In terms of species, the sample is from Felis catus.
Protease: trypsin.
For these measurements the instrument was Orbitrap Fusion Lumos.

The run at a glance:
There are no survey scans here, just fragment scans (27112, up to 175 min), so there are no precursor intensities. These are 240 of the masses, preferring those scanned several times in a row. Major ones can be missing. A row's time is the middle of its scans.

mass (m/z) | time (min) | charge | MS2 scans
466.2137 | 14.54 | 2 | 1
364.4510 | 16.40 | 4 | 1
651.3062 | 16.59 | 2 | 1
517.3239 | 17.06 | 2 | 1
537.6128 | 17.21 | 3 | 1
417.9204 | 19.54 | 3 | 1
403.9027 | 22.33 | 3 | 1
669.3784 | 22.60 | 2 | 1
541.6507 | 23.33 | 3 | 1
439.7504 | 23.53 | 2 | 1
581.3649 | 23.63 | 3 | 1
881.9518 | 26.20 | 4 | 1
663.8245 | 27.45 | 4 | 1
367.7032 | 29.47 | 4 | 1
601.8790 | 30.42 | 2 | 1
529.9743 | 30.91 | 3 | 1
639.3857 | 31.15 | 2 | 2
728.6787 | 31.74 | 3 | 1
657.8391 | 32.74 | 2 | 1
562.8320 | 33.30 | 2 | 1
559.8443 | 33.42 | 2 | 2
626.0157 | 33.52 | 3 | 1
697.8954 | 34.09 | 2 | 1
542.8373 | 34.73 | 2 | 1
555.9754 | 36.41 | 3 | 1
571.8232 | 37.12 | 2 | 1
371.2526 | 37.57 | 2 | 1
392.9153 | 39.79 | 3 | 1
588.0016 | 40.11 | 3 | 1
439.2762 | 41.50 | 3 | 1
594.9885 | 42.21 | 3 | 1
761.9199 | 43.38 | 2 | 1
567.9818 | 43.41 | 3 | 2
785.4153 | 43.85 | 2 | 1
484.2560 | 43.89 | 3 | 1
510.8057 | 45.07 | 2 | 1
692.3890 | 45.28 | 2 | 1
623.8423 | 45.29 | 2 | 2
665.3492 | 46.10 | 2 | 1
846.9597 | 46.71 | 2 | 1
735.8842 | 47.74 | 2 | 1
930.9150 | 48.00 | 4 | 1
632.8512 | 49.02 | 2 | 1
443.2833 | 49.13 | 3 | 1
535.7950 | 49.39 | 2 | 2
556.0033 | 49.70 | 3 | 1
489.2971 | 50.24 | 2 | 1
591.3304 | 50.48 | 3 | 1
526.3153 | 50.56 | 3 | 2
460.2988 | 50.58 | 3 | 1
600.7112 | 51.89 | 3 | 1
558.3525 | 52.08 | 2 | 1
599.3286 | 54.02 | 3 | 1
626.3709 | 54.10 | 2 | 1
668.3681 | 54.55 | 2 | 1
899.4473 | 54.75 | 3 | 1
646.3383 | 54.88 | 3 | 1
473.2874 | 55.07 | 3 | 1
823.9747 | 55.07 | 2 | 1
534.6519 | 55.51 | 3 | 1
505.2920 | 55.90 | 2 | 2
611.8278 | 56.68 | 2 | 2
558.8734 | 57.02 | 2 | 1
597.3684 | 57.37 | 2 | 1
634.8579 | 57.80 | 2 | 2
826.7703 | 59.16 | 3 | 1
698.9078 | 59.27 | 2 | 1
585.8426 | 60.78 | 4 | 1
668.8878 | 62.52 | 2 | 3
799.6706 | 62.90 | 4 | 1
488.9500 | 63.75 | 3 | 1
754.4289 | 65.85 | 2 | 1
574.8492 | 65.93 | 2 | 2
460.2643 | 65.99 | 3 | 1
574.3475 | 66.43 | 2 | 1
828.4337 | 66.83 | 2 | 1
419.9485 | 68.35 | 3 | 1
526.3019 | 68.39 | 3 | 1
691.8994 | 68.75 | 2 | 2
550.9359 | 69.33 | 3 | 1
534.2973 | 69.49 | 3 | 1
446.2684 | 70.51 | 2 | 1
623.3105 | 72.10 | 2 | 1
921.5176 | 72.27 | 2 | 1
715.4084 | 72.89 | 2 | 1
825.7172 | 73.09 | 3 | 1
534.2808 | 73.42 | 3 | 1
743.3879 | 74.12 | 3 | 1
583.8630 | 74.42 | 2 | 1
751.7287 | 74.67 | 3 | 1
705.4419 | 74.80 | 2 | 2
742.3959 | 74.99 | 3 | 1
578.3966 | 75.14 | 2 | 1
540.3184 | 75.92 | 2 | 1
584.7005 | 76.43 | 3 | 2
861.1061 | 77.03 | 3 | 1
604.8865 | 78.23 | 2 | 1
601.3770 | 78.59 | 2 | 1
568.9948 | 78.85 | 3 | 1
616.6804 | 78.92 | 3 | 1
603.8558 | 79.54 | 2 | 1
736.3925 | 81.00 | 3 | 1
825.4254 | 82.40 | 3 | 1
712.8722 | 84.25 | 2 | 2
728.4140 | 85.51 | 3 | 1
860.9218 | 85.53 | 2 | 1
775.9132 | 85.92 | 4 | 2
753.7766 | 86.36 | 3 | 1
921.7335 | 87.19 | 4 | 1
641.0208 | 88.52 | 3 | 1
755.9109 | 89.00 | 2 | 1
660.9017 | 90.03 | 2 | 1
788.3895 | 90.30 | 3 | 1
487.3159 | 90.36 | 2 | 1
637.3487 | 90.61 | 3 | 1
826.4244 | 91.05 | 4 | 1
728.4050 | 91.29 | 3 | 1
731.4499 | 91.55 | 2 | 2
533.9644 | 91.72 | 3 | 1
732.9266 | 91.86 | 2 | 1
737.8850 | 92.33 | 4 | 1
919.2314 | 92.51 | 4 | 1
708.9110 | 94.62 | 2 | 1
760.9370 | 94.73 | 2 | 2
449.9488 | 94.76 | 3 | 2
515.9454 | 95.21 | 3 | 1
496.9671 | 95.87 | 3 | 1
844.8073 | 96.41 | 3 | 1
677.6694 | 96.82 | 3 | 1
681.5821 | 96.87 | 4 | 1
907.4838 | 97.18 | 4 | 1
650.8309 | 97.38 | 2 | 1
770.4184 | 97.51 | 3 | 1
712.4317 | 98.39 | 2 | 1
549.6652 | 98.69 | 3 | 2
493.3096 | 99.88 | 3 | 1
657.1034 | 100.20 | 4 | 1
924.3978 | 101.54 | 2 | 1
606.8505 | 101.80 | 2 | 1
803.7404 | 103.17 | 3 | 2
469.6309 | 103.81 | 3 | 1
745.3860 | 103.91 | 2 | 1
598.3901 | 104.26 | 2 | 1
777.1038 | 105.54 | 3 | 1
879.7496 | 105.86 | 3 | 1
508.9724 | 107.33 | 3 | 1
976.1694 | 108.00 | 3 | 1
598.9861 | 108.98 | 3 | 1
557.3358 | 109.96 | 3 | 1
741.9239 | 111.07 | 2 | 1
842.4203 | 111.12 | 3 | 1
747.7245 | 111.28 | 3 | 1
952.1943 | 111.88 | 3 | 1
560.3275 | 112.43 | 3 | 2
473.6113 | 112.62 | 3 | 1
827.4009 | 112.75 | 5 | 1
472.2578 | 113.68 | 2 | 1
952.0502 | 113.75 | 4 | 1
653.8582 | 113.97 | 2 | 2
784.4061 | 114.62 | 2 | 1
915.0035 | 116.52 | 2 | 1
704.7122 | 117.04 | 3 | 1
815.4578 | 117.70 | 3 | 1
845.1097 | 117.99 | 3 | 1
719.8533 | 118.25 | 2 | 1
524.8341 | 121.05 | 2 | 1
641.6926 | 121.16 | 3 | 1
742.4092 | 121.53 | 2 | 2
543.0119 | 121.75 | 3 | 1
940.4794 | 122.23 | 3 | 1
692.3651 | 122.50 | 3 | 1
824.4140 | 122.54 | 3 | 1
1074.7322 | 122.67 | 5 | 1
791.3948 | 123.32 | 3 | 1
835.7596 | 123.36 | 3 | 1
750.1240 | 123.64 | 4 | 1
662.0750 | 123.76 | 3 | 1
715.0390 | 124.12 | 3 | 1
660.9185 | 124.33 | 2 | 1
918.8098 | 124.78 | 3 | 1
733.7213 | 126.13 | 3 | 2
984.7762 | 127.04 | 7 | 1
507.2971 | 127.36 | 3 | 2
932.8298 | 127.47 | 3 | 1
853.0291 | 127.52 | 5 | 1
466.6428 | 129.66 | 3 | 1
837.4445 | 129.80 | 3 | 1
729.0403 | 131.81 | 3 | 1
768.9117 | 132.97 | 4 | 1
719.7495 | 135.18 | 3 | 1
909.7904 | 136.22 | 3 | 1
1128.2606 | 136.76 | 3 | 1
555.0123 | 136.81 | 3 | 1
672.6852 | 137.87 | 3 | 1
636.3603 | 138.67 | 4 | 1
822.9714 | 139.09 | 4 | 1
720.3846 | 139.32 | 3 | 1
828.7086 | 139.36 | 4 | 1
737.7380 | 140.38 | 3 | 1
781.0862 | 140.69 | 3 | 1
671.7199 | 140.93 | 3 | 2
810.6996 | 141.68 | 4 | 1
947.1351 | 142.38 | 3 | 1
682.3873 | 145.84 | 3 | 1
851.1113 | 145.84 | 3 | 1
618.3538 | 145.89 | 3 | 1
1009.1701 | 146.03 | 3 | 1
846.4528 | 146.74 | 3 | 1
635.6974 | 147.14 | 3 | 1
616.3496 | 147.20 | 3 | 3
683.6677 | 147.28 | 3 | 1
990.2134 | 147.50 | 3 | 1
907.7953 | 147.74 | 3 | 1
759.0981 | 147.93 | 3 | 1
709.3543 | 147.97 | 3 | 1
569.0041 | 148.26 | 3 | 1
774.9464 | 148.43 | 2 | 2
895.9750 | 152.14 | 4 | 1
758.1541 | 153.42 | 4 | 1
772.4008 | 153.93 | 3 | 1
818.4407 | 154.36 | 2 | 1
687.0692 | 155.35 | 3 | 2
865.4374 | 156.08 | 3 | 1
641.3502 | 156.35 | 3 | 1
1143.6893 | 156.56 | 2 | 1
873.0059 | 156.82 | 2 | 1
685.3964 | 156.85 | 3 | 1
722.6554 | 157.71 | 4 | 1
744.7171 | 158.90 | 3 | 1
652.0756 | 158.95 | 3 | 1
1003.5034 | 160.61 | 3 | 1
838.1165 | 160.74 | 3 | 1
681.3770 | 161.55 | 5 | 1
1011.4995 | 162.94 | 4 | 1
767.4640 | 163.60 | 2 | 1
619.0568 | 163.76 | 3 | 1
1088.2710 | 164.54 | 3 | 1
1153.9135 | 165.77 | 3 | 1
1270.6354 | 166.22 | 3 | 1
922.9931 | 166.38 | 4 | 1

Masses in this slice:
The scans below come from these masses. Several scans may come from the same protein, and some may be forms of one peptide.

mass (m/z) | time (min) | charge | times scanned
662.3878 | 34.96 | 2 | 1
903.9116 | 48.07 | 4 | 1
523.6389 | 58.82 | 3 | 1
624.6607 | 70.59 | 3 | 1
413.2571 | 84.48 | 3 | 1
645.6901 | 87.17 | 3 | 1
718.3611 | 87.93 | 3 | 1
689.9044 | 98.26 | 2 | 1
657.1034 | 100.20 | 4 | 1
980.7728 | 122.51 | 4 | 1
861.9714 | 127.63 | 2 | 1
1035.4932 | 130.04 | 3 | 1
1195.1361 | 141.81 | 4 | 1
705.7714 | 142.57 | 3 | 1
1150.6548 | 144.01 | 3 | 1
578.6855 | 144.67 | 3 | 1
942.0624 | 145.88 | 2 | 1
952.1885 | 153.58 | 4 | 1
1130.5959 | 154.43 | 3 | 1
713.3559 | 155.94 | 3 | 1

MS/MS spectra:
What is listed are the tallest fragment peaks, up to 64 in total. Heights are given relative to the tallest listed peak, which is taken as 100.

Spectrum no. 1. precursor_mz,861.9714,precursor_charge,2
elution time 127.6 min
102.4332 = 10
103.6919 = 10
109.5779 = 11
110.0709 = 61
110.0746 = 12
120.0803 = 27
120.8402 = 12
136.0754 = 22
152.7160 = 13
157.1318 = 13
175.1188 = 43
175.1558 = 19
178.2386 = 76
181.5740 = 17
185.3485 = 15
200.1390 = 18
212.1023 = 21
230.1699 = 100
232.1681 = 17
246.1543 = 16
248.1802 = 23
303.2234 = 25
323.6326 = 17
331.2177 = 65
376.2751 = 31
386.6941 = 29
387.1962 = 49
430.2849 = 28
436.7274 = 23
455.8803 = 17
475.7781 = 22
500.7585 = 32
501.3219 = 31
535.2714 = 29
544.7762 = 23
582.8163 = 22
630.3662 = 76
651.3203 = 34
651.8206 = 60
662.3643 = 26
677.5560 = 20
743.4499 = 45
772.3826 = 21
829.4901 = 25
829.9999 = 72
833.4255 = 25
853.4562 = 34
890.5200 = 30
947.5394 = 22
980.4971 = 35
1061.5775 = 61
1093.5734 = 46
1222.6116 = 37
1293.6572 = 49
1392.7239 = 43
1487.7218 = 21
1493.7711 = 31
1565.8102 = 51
Candidate: [+229.1629]-TVAEIFGNPNYLR - secure
Assignments:
immonium F 120.0803
immonium Y 136.0754
y1 175.1188
internal-NP 212.1023
intact tag 230.1699
a1 303.2234
b1 331.2177
b2 430.2849
b3 501.3219
b4 630.3662
y5 662.3643
b5 743.4499
y7 833.4255
precursor-NH3 2+ 853.4562
b6 890.5200
b7 947.5394
y8 980.4971
b8 1061.5775
y9 1093.5734
y10 1222.6116
y11 1293.6572
y12 1392.7239

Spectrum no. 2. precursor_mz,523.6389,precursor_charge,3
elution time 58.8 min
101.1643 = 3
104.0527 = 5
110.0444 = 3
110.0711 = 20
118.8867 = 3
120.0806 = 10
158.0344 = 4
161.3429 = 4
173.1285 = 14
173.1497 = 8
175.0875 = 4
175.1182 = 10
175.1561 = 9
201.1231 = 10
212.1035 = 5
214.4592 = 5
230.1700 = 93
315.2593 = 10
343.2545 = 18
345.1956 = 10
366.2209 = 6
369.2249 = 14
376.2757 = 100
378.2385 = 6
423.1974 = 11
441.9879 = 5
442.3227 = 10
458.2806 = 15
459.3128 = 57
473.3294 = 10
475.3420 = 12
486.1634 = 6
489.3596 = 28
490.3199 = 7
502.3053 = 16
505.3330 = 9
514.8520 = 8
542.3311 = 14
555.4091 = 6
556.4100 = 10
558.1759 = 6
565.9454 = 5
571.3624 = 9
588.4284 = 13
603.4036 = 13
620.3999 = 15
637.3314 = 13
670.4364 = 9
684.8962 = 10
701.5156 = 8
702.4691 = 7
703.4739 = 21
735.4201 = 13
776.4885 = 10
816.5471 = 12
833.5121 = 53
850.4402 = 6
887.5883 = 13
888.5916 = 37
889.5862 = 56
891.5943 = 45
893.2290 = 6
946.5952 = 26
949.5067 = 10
Candidate: VTGEVHIGGVMLK[+229.1629] - secure
Assignments:
immonium M 104.0527
immonium H 110.0711
a2 173.1285
b2 201.1231
intact tag 230.1700
y1 376.2757
internal-GEVH 423.1974
y2 489.3596
y8 2+ 542.3311
y3 620.3999
y11 2+ 684.8962
y12 2+ 735.4201
y5 776.4885
y6 833.5121
b9 850.4402
y7 946.5952
b10 949.5067

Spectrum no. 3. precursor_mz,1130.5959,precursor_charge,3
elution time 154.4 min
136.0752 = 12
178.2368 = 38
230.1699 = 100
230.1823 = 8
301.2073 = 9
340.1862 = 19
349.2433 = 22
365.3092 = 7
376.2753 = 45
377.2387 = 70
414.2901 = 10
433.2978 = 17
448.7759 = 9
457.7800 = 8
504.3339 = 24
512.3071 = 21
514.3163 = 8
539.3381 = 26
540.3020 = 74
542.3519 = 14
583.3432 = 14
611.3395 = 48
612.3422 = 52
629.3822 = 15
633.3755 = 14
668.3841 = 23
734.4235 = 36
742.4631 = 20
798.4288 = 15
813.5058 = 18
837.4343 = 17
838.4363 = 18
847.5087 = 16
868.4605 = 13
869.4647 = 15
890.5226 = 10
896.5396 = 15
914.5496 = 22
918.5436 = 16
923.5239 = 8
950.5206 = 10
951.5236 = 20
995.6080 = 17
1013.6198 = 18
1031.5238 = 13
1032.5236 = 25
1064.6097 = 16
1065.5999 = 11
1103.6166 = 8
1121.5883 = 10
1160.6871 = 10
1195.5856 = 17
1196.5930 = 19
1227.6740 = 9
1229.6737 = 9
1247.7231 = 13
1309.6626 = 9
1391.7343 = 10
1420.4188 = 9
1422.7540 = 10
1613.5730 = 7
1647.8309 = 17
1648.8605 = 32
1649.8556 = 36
Candidate: [+229.1629]-ALQSLATVFSSSGYQGETDLNAAITEAGK[+229.1629] with an M+2 precursor - secure
Assignments:
immonium Y 136.0752
intact tag 230.1699
b1 301.2073
y1 376.2753
b2 414.2901
y2 433.2978
y3 504.3339
b3 542.3519
b4 629.3822
y4 633.3755
y5 734.4235
b5 742.4631
b6 813.5058
y6 847.5087
b7-H2O 896.5396
b7 914.5496
y7 918.5436
b8-H2O 995.6080
b8 1013.6198
y9 1103.6166
b9 1160.6871
b10 1247.7231

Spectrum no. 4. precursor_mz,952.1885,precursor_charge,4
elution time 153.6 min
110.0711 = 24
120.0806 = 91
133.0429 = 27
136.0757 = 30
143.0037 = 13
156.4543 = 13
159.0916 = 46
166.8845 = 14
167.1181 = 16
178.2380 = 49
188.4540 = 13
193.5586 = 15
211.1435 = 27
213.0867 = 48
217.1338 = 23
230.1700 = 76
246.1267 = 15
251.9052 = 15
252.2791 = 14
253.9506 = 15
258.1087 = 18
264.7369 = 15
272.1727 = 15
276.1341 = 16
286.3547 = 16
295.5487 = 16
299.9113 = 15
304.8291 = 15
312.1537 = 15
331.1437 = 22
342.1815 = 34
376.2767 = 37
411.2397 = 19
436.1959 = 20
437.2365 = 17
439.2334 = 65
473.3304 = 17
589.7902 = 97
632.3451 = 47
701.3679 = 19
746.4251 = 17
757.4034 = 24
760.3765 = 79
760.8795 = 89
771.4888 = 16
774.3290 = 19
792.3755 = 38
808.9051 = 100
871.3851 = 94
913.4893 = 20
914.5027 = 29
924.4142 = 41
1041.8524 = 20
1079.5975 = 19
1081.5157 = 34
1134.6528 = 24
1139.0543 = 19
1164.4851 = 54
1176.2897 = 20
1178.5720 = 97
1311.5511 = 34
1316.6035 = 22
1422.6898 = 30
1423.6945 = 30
Candidate: [+229.1629]-TVSDC[+57.0215]C[+57.0215]PDFWDFC[+57.0215]LGVPPPFPPIPGC[+57.0215]THGSR with an M+1 precursor - probable
Assignments:
immonium H 110.0711
immonium F 120.0806
immonium C(cam) 133.0429
immonium W 159.0916
internal-PI 211.1435
internal-PD 213.0867
intact tag 230.1700
internal-C[+57.0215]LG 331.1437
internal-PPF 342.1815
y8 2+ 436.1959
internal-PPPF 439.2334
y11 2+ 589.7902
b4 632.3451
y14 2+ 760.3765
y14 2+ isotope 760.8795
y7 774.3290
b5 792.3755
y15 2+ 808.9051
y8 871.3851
y10 1081.5157
b8 1164.4851
y11 1178.5720
b9 1311.5511
y13 1422.6898
y13 isotope 1423.6945

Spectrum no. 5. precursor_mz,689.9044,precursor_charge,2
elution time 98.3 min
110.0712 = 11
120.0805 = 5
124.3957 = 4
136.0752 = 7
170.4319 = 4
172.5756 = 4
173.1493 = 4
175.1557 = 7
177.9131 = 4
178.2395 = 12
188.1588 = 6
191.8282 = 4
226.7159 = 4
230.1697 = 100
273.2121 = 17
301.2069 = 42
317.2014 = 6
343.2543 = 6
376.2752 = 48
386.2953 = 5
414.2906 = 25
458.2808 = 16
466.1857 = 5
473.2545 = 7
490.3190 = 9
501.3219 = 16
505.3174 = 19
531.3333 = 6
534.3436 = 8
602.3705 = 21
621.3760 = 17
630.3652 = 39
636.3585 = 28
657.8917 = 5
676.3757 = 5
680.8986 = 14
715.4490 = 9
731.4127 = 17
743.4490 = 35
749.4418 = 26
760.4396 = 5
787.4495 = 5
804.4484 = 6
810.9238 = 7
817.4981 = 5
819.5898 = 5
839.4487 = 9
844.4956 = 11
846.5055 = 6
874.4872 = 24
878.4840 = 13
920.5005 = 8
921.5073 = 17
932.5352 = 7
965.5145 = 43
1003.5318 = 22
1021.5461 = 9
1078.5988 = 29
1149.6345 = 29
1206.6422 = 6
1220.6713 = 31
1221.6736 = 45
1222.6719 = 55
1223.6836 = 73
Candidate: [+229.1629]-ALSEIMEK[+229.1629] - secure
Assignments:
intact tag 230.1697
a1 273.2121
b1 301.2069
y1 376.2752
a2 386.2953
b2 414.2906
b3 501.3219
y2 505.3174
a4 602.3705
b4 630.3652
y3 636.3585
precursor-H2O 2+ 680.8986
a5 715.4490
b5 743.4490
y4 749.4418
b6 874.4872
y5 878.4840
y6 965.5145
b7 1003.5318
y7 1078.5988

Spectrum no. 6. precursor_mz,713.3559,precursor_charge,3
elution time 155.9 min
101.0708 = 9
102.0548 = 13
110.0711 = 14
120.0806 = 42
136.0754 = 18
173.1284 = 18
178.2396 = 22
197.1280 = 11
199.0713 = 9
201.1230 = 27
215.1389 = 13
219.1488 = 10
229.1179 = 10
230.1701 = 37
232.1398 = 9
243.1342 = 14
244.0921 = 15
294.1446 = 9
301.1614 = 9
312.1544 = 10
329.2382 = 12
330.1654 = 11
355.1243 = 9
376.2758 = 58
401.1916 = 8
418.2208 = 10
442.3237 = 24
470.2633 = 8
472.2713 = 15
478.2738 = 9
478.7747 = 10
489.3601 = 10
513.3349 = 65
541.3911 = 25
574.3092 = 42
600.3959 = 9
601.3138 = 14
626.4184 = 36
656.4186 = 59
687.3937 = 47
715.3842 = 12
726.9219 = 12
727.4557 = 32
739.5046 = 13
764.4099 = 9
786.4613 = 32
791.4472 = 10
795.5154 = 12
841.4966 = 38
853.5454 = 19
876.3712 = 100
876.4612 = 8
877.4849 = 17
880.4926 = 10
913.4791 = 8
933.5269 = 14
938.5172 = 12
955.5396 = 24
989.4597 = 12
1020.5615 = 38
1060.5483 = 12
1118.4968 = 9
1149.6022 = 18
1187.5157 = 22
Candidate: [+229.1629]-GANEC[+57.0215]DIESFVLGVWGR - secure
Assignments:
immonium E 102.0548
immonium F 120.0806
intact tag 230.1701
y2 232.1398
internal-IES-H2O 312.1544
internal-IES 330.1654
y3-NH3 401.1916
y3 418.2208
b3 472.2713
y5 574.3092
b4 601.3138
y6 687.3937
y7 786.4613
b6 876.3712
y8 933.5269
b7 989.4597
y9 1020.5615
b8 1118.4968
y10 1149.6022
b9-H2O 1187.5157

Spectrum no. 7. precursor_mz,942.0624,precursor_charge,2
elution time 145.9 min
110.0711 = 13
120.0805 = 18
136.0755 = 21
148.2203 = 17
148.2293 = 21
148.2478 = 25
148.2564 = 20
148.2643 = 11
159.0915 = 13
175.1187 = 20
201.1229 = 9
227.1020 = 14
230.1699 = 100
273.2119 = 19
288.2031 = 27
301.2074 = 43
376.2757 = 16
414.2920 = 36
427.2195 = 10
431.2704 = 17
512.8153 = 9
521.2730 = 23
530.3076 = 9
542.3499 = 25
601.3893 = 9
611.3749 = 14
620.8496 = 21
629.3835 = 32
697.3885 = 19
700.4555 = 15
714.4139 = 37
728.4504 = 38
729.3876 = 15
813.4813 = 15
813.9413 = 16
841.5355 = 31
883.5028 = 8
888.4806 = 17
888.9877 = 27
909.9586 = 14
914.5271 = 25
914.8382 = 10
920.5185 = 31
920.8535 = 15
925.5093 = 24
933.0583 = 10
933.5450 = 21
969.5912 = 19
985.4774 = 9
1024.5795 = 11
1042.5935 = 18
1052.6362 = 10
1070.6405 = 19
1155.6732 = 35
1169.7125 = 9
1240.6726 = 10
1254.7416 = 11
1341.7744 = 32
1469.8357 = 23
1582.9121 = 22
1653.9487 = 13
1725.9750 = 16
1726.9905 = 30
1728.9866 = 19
Candidate: [+229.1629]-ALQSVLQTVPLSELR - secure
Assignments:
y1 175.1187
internal-TV 201.1229
intact tag 230.1699
a1 273.2119
y2 288.2031
b1 301.2074
b2 414.2920
internal-PLSE 427.2195
b3 542.3499
a4 601.3893
b4-H2O 611.3749
b4 629.3835
y6-NH3 697.3885
a5 700.4555
y6 714.4139
b5 728.4504
y7 813.4813
b6 841.5355
y8 914.5271
precursor-H2O 2+ 933.0583
precursor-NH3 2+ 933.5450
b7 969.5912
y9-H2O 1024.5795
y9 1042.5935
b8-H2O 1052.6362
b8 1070.6405
y10 1155.6732
b9 1169.7125
y11 1254.7416
y12 1341.7744
y13 1469.8357
y14 1582.9121

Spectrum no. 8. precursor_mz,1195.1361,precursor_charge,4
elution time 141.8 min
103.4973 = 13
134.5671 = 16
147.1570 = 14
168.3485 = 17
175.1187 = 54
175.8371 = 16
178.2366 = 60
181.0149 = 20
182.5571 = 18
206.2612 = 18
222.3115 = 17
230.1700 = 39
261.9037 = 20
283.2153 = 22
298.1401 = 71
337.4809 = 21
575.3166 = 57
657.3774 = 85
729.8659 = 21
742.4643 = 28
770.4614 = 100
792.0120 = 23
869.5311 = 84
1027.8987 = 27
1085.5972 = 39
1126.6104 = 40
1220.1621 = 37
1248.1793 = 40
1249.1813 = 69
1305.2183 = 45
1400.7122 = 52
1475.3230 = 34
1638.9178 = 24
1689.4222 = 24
Candidate: [+229.1629]-AQVEIVTDGEEPAEMIQVLGPK[+229.1629]PALK[+229.1629]EGNPEEDLTADR with an M+1 precursor - uncertain; alternatively [+229.1629]-AQVEIVTDGEEPAEMIQVLGPK[+229.1629]PALK[+229.1629]EGN[+0.9840]PEEDLTADR - outside chance
Deamidation and a 13C precursor both add about 1 Da.
Assignments (best match):
y1 175.1187
intact tag 230.1700
internal-EPA 298.1401
y5 575.3166
b4 657.3774
a5 742.4643
b5 770.4614
b6 869.5311
b8 1085.5972
y19 2+ 1248.1793
b11 1400.7122

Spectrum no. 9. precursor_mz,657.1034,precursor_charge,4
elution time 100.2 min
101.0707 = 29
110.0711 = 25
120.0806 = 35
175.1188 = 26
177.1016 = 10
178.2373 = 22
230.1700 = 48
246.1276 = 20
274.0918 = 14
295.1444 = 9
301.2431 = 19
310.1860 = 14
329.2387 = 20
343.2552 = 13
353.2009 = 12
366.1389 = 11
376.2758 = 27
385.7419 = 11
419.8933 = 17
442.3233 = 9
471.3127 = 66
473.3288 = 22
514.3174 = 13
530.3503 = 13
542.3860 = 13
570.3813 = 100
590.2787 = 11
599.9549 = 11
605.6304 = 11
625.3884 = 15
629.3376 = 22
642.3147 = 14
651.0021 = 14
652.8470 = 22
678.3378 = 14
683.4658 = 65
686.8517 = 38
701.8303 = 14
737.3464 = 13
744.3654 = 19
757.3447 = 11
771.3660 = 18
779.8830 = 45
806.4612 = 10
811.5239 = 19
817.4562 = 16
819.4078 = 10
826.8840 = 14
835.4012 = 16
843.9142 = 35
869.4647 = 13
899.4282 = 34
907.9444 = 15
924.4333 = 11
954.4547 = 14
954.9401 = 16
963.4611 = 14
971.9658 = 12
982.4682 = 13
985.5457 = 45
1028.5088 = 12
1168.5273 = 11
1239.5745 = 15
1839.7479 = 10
Candidate: [+229.1629]-IQVLQQQADDAEERAERLQR - secure
Assignments:
immonium Q 101.0707
y1 175.1188
intact tag 230.1700
y7 3+ 310.1860
b1 343.2552
y8 3+ 353.2009
y10 3+ 419.8933
b2 471.3127
a3 542.3860
b3 570.3813
y15 3+ 605.6304
y10 2+ 629.3376
precursor-NH3 4+ 652.8470
y11-NH3 2+ 678.3378
b4 683.4658
y11 2+ 686.8517
y12 2+ 744.3654
y13-NH3 2+ 771.3660
y13 2+ 779.8830
b5 811.5239
y14-NH3 2+ 835.4012
y14 2+ 843.9142
y15-NH3 2+ 899.4282
y15 2+ 907.9444
y16-NH3 2+ 963.4611
y16 2+ 971.9658
y17 2+ 1028.5088

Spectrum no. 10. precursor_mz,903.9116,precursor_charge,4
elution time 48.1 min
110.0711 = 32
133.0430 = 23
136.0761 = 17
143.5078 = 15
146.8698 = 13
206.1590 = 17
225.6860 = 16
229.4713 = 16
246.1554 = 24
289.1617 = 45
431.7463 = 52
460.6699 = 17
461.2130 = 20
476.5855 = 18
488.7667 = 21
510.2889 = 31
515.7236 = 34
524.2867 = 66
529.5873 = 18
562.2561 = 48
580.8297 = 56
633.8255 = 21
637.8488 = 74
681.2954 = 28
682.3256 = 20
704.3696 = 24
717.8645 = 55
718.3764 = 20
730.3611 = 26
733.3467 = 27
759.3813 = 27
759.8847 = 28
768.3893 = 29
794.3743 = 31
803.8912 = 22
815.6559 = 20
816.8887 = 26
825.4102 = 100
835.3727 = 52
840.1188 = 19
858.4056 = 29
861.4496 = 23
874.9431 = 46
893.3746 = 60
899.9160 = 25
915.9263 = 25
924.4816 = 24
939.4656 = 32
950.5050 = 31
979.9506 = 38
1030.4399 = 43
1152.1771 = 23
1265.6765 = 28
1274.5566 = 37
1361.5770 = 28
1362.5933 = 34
Candidate: [+229.1629]-K[+229.1629]C[+57.0215]DGGAINC[+57.0215]TNVQ[+0.9840]VC[+57.0215]DSPFHC[+57.0215]TQEEAR - probable
Assignments:
immonium H 110.0711
immonium C(cam) 133.0430
y2 246.1554
b3 2+ 431.7463
b5 2+ 488.7667
y8 2+ 515.7236
b6 2+ 524.2867
b7 2+ 580.8297
b8 2+ 637.8488
y11 2+ 681.2954
b9 2+ 717.8645
y6 733.3467
b10-H2O 2+ 759.3813
b10-H2O 2+ isotope 759.8847
b10 2+ 768.3893
b11-NH3 2+ 816.8887
b11 2+ 825.4102
b12 2+ 874.9431
y7 893.3746
b13 2+ 939.4656
y8 1030.4399
y10 1274.5566
y11 1361.5770

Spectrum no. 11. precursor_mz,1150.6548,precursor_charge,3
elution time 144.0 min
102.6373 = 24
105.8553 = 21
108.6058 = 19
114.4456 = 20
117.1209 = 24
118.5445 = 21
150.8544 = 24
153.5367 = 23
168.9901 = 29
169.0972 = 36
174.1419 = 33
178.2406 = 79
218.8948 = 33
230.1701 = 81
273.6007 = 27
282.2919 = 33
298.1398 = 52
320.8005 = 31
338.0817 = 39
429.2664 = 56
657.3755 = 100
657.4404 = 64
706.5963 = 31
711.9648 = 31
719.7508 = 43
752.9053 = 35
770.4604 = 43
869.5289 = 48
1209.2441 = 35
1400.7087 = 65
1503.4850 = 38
Candidate: [+229.1629]-AQVEIVTDGEEPAEMIQVLGPK[+229.1629]PALK[+229.1629] - uncertain
Assignments:
intact tag 230.1701
internal-EPA 298.1398
b2 429.2664
b4 657.3755
b5 770.4604
b6 869.5289
b11 1400.7087

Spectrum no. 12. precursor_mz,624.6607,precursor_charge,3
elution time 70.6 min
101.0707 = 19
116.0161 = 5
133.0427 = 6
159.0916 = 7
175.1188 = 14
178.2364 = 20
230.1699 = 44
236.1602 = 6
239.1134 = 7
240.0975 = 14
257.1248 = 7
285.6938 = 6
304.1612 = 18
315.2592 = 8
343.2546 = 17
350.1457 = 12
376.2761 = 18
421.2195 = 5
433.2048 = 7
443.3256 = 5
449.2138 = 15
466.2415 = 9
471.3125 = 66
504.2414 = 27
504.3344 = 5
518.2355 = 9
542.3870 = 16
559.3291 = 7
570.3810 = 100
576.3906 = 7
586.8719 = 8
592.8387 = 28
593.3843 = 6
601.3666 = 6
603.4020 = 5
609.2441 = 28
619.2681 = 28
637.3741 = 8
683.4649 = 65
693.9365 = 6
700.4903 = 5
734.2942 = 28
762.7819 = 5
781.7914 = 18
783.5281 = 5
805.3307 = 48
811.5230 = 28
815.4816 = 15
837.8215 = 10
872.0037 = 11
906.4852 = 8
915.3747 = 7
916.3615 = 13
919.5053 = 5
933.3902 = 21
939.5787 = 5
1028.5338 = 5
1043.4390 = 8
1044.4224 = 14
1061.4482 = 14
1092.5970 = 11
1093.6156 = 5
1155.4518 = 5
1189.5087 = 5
Compared with scan 9, the neutral mass is about 753.42 Da lighter. The peaks in common include that scan's b1, b2, b3, b4, b5 and y1.
Candidate: [+229.1629]-IQVLQQQADDAEER - secure
Assignments:
immonium Q 101.0707
y1 175.1188
intact tag 230.1699
internal-QQ 257.1248
y2 304.1612
a1 315.2592
b1 343.2546
y3 433.2048
b2 471.3125
y4 504.2414
a3 542.3870
b3 570.3810
y5 619.2681
b4 683.4649
y6 734.2942
a5 783.5281
y7 805.3307
b5 811.5230
y8-H2O 915.3747
y8-NH3 916.3615
y8 933.3902
b6 939.5787
y9-H2O 1043.4390
y9-NH3 1044.4224
y9 1061.4482
y10 1189.5087

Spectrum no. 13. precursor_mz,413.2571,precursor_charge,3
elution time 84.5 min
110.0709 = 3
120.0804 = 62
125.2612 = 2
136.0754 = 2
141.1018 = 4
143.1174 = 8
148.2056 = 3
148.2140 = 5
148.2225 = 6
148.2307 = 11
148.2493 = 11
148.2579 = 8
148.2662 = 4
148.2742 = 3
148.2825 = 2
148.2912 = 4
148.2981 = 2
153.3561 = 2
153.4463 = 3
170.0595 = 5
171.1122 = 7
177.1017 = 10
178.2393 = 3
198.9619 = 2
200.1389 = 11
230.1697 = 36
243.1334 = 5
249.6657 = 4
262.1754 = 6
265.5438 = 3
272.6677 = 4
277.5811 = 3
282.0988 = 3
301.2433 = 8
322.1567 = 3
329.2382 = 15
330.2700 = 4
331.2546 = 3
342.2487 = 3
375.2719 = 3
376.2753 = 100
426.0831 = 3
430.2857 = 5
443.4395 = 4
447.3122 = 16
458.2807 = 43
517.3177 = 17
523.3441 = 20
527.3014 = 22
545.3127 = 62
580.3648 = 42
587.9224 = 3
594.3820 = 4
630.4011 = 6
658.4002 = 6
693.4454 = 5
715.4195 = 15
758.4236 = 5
Candidate: [+229.1629]-VESLGFK[+229.1629] - secure
Assignments:
immonium F 120.0804
internal-LG-CO 143.1174
internal-LG 171.1122
intact tag 230.1697
y2 2+ 262.1754
a1 301.2433
b1 329.2382
y1 376.2753
a2 430.2857
b2 458.2807
a3 517.3177
y2 523.3441
b3-H2O 527.3014
b3 545.3127
y3 580.3648
a4 630.4011
b4 658.4002
y4 693.4454
b5 715.4195

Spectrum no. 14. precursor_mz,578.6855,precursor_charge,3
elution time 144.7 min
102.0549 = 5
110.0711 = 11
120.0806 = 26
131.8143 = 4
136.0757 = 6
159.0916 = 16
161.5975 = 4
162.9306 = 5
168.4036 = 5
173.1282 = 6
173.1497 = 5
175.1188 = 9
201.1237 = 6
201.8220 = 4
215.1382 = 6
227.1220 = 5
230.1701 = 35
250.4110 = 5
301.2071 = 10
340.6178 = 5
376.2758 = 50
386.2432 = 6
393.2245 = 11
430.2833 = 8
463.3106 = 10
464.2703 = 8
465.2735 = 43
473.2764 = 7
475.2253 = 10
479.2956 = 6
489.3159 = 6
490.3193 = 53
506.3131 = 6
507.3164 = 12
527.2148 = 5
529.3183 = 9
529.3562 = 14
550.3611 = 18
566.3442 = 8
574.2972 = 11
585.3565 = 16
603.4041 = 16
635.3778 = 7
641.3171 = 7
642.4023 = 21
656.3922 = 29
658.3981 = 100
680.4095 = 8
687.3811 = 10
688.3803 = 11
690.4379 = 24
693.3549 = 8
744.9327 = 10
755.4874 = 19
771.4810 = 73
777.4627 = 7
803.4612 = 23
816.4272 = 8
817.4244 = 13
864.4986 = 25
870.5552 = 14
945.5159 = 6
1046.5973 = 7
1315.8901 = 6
Candidate: [+229.1629]-SIVELVSSSLNK[+229.1629] - secure
Assignments:
immonium E 102.0549
internal-SL-CO 173.1282
internal-SL 201.1237
intact tag 230.1701
y1 376.2758
b2 430.2833
y7-H2O 2+ 473.2764
y2 490.3193
b3 529.3562
y3 603.4041
b4 658.3981
y4 690.4379
b5 771.4810
y5 777.4627
y6 864.4986
b6 870.5552

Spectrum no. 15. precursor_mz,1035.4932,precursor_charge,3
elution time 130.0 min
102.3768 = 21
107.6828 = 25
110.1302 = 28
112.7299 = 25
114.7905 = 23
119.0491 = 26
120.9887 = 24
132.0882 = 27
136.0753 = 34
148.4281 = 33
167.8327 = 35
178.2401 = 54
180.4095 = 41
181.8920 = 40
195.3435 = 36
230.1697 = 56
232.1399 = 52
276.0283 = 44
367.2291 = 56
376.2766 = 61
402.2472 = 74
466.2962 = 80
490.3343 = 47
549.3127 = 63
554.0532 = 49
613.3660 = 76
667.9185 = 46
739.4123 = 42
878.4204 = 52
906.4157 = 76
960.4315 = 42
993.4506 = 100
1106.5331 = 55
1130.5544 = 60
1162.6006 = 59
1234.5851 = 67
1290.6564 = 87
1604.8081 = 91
Candidate: [+229.1629]-C[+57.0215]DNSSLSLQMGYTQGANQSGQVFGLGR - probable
Assignments:
immonium Y 136.0753
intact tag 230.1697
y2 232.1399
y4 402.2472
y5 549.3127
a6 878.4204
b6 906.4157
b7 993.4506
b8 1106.5331
y11 1162.6006
b9 1234.5851
y13 1290.6564

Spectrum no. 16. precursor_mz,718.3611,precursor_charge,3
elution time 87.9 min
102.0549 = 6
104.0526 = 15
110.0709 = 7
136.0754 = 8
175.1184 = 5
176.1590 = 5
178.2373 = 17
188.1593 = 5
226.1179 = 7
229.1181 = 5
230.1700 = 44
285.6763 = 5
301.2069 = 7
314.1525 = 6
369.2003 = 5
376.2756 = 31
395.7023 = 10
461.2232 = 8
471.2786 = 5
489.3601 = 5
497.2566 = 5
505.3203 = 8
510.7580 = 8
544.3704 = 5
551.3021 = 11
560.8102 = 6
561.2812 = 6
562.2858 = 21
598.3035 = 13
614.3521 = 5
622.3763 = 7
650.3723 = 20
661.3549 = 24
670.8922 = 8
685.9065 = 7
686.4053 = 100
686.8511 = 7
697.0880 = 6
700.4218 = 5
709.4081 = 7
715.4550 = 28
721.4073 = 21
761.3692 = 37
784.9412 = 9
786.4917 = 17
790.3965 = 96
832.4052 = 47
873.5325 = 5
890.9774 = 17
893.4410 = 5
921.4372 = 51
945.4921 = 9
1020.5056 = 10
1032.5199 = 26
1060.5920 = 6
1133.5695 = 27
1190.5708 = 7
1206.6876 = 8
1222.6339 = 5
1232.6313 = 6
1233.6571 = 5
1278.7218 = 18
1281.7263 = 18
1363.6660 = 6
Candidate: [+229.1629]-ATC[+57.0215]VEMVTSLAYTQHGR - secure
Assignments:
immonium E 102.0549
immonium M 104.0526
immonium H 110.0709
immonium Y 136.0754
y1 175.1184
internal-VE 229.1181
intact tag 230.1700
b1 301.2069
y3 369.2003
y4 497.2566
b3 562.2858
y5 598.3035
b4 661.3549
y6 761.3692
b5 790.3965
y7 832.4052
a6 893.4410
b6 921.4372
y8 945.4921
b7 1020.5056
y9 1032.5199
y10 1133.5695
b9-H2O 1190.5708
y11 1232.6313
y12 1363.6660

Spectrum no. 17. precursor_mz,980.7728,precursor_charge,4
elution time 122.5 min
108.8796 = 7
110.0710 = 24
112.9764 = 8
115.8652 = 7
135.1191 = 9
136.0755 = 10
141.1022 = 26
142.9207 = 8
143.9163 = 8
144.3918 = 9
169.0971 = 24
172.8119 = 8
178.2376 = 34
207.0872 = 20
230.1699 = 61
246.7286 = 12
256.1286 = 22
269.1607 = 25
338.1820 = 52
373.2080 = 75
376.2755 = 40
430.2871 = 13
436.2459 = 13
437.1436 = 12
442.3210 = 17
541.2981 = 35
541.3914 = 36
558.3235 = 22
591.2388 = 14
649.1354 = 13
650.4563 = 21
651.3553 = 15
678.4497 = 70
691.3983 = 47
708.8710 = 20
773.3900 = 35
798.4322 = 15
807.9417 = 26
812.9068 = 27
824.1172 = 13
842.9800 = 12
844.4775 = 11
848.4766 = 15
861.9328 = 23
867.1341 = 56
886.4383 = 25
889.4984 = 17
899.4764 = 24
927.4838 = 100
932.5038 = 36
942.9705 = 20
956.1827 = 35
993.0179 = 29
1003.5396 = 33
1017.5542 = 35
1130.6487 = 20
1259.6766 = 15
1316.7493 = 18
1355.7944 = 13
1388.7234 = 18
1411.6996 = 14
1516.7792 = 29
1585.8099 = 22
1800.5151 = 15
Candidate: [+229.1629]-VLVHPPQDGEDEPELVQK[+229.1629]EPVAAAATAEPAPASV - probable
Assignments:
immonium H 110.0710
intact tag 230.1699
internal-PAS 256.1286
y4 373.2080
b2 442.3210
y6 541.2981
b3 541.3914
b8 2+ 558.3235
a4 650.4563
b10 2+ 651.3553
b4 678.4497
b11 2+ 708.8710
b12 2+ 773.3900
b13-H2O 2+ 812.9068
b14 2+ 886.4383

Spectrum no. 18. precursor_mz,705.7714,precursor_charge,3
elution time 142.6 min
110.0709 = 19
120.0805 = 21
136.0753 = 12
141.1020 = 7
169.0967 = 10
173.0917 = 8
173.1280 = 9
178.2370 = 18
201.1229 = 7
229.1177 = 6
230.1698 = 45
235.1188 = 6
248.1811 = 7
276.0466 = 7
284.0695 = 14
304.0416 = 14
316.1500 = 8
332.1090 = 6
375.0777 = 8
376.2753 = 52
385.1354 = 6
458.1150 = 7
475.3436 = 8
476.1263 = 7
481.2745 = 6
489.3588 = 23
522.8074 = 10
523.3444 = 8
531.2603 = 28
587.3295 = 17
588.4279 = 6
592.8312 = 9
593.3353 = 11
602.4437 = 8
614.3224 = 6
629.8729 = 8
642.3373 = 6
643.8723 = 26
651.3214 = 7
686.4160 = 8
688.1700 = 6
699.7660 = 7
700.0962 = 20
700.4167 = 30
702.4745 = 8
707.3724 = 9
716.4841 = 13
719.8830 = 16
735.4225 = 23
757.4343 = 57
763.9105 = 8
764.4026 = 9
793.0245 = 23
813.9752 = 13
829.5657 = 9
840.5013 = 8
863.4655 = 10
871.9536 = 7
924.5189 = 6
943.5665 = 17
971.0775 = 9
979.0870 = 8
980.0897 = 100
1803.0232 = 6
Candidate: [+229.1629]-GEDGVK[+229.1629]ELLNIIK[+229.1629] - secure
Assignments:
intact tag 230.1698
y1 376.2753
y2 489.3588
b6 2+ 522.8074
b3 531.2603
b7 2+ 587.3295
y3 602.4437
b8 2+ 643.8723
precursor-H2O 3+ 699.7660
precursor-NH3 3+ 700.0962
b9 2+ 700.4167
y4 716.4841
b10 2+ 757.4343
y10 2+ 793.0245
b11 2+ 813.9752
y5 829.5657

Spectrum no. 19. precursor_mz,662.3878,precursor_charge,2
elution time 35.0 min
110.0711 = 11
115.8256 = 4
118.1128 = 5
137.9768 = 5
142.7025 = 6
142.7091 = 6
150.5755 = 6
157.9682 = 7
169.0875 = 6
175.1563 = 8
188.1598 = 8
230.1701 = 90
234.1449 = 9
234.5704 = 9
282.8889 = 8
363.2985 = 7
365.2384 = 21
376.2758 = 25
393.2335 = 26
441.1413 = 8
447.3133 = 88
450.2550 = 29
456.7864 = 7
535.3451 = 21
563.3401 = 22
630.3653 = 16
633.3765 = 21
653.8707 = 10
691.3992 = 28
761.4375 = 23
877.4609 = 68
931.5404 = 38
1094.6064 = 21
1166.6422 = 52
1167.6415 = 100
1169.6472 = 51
Candidate: [+229.1629]-YGIQADAK[+229.1629] - secure
Assignments:
intact tag 230.1701
a1 365.2384
y1 376.2758
b1 393.2335
y2 447.3133
b2 450.2550
a3 535.3451
b3 563.3401
y4 633.3765
precursor-NH3 2+ 653.8707
b4 691.3992
y5 761.4375
b6 877.4609
y7 931.5404

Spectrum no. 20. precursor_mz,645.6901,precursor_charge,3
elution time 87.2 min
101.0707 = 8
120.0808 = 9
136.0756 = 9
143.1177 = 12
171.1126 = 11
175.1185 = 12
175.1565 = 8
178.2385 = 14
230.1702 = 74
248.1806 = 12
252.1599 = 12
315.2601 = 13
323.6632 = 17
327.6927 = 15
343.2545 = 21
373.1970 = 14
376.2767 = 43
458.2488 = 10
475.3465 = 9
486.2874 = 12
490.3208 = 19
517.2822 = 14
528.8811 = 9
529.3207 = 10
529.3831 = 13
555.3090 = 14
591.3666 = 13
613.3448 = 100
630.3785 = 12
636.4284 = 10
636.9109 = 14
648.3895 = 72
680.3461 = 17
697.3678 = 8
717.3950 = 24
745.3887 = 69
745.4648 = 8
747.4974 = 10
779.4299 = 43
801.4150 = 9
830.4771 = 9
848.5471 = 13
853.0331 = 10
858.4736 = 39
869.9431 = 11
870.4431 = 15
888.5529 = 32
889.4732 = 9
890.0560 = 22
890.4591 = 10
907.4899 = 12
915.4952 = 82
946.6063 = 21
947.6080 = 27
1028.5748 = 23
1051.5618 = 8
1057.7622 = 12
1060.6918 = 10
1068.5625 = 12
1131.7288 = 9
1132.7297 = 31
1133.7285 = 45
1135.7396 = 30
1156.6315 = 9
Candidate: [+229.1629]-AGQC[+57.0215]VIGLQMGTNK[+229.1629] - secure
Assignments:
immonium Q 101.0707
intact tag 230.1702
y1 376.2767
b3 486.2874
y2 490.3208
y3 591.3666
y4-H2O 630.3785
y4 648.3895
a5 717.3950
b5 745.3887
y5 779.4299
a6 830.4771
b6 858.4736
y6-H2O 889.4732
y6-NH3 890.4591
y6 907.4899
b7 915.4952
b8 1028.5748
b9 1156.6315

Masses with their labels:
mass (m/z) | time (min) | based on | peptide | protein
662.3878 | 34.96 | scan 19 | [+229.1629]-YGIQADAK[+229.1629] | FERMT2
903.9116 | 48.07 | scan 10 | [+229.1629]-K[+229.1629]C[+57.0215]DGGAINC[+57.0215]TNVQ[+0.9840]VC[+57.0215]DSPFHC[+57.0215]TQEEAR | PPA2
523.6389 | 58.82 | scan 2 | VTGEVHIGGVMLK[+229.1629] | FERMT2
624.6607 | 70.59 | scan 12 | [+229.1629]-IQVLQQQADDAEER | TPM3
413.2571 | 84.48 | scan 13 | [+229.1629]-VESLGFK[+229.1629] | HAO2
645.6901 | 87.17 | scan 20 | [+229.1629]-AGQC[+57.0215]VIGLQMGTNK[+229.1629] | CNN2
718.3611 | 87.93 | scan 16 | [+229.1629]-ATC[+57.0215]VEMVTSLAYTQHGR | PSMD5
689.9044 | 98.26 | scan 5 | [+229.1629]-ALSEIMEK[+229.1629] | AK1
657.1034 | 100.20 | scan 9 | [+229.1629]-IQVLQQQADDAEERAERLQR | TPM3
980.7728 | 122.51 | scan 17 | [+229.1629]-VLVHPPQDGEDEPELVQK[+229.1629]EPVAAAATAEPAPASV | CLPP
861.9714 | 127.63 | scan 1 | [+229.1629]-TVAEIFGNPNYLR | PSMD5
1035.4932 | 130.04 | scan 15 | [+229.1629]-C[+57.0215]DNSSLSLQMGYTQGANQSGQVFGLGR | CNN2
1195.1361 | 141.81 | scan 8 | [+229.1629]-AQVEIVTDGEEPAEMIQVLGPK[+229.1629]PALK[+229.1629]EGNPEEDLTADR with an M+1 precursor (uncertain) | CAPG, if the peptide is right
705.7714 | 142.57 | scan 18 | [+229.1629]-GEDGVK[+229.1629]ELLNIIK[+229.1629] | HAO2
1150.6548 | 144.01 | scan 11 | [+229.1629]-AQVEIVTDGEEPAEMIQVLGPK[+229.1629]PALK[+229.1629] (uncertain) | CAPG, if the peptide is right
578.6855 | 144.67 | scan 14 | [+229.1629]-SIVELVSSSLNK[+229.1629] | PPA2
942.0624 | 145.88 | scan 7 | [+229.1629]-ALQSVLQTVPLSELR | PSMD5
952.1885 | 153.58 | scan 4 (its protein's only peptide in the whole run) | [+229.1629]-TVSDC[+57.0215]C[+57.0215]PDFWDFC[+57.0215]LGVPPPFPPIPGC[+57.0215]THGSR with an M+1 precursor | TINAGL1 (rests on one peptide)
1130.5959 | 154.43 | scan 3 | [+229.1629]-ALQSLATVFSSSGYQGETDLNAAITEAGK[+229.1629] with an M+2 precursor | SNX9
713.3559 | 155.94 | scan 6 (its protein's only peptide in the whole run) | [+229.1629]-GANEC[+57.0215]DIESFVLGVWGR | TINAGL1 (rests on one peptide)

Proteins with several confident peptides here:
- Scans 1, 7 and 16: 3 peptides of 26S proteasome non-ATPase regulatory subunit 5 (PSMD5, A0ABI7X074). These scans cover residues 24-38, 225-241 and 468-480 of its 504 residues.
- Scans 2 and 19: 2 peptides of PH domain-containing protein (FERMT2, A0ABI7WSM4). These scans cover residues 35-47 and 82-89 of its 633 residues.
- Scans 4 and 6: 2 peptides of SMB domain-containing protein (TINAGL1, A0ABI7Y8I6). These scans cover residues 193-223 and 555-571 of its 580 residues.
- Scans 9 and 12: 2 peptides of Tropomyosin 3 (TPM3, A0ABI7ZJF8). These scans cover residues 14-33 of its 248 residues.
- Scans 10 and 14: 2 peptides of inorganic diphosphatase (PPA2, A0ABI7ZF46). These scans cover residues 288-326 of its 342 residues.
- Scans 13 and 18: 2 peptides of FMN hydroxy acid dehydrogenase domain-containing protein (HAO2, A0ABI8A0E3). These scans cover residues 145-151 and 313-325 of its 377 residues.
- Scans 15 and 20: 2 peptides of Calponin (CNN2, A0ABI8A900). These scans cover residues 161-174 and 240-266 of its 307 residues.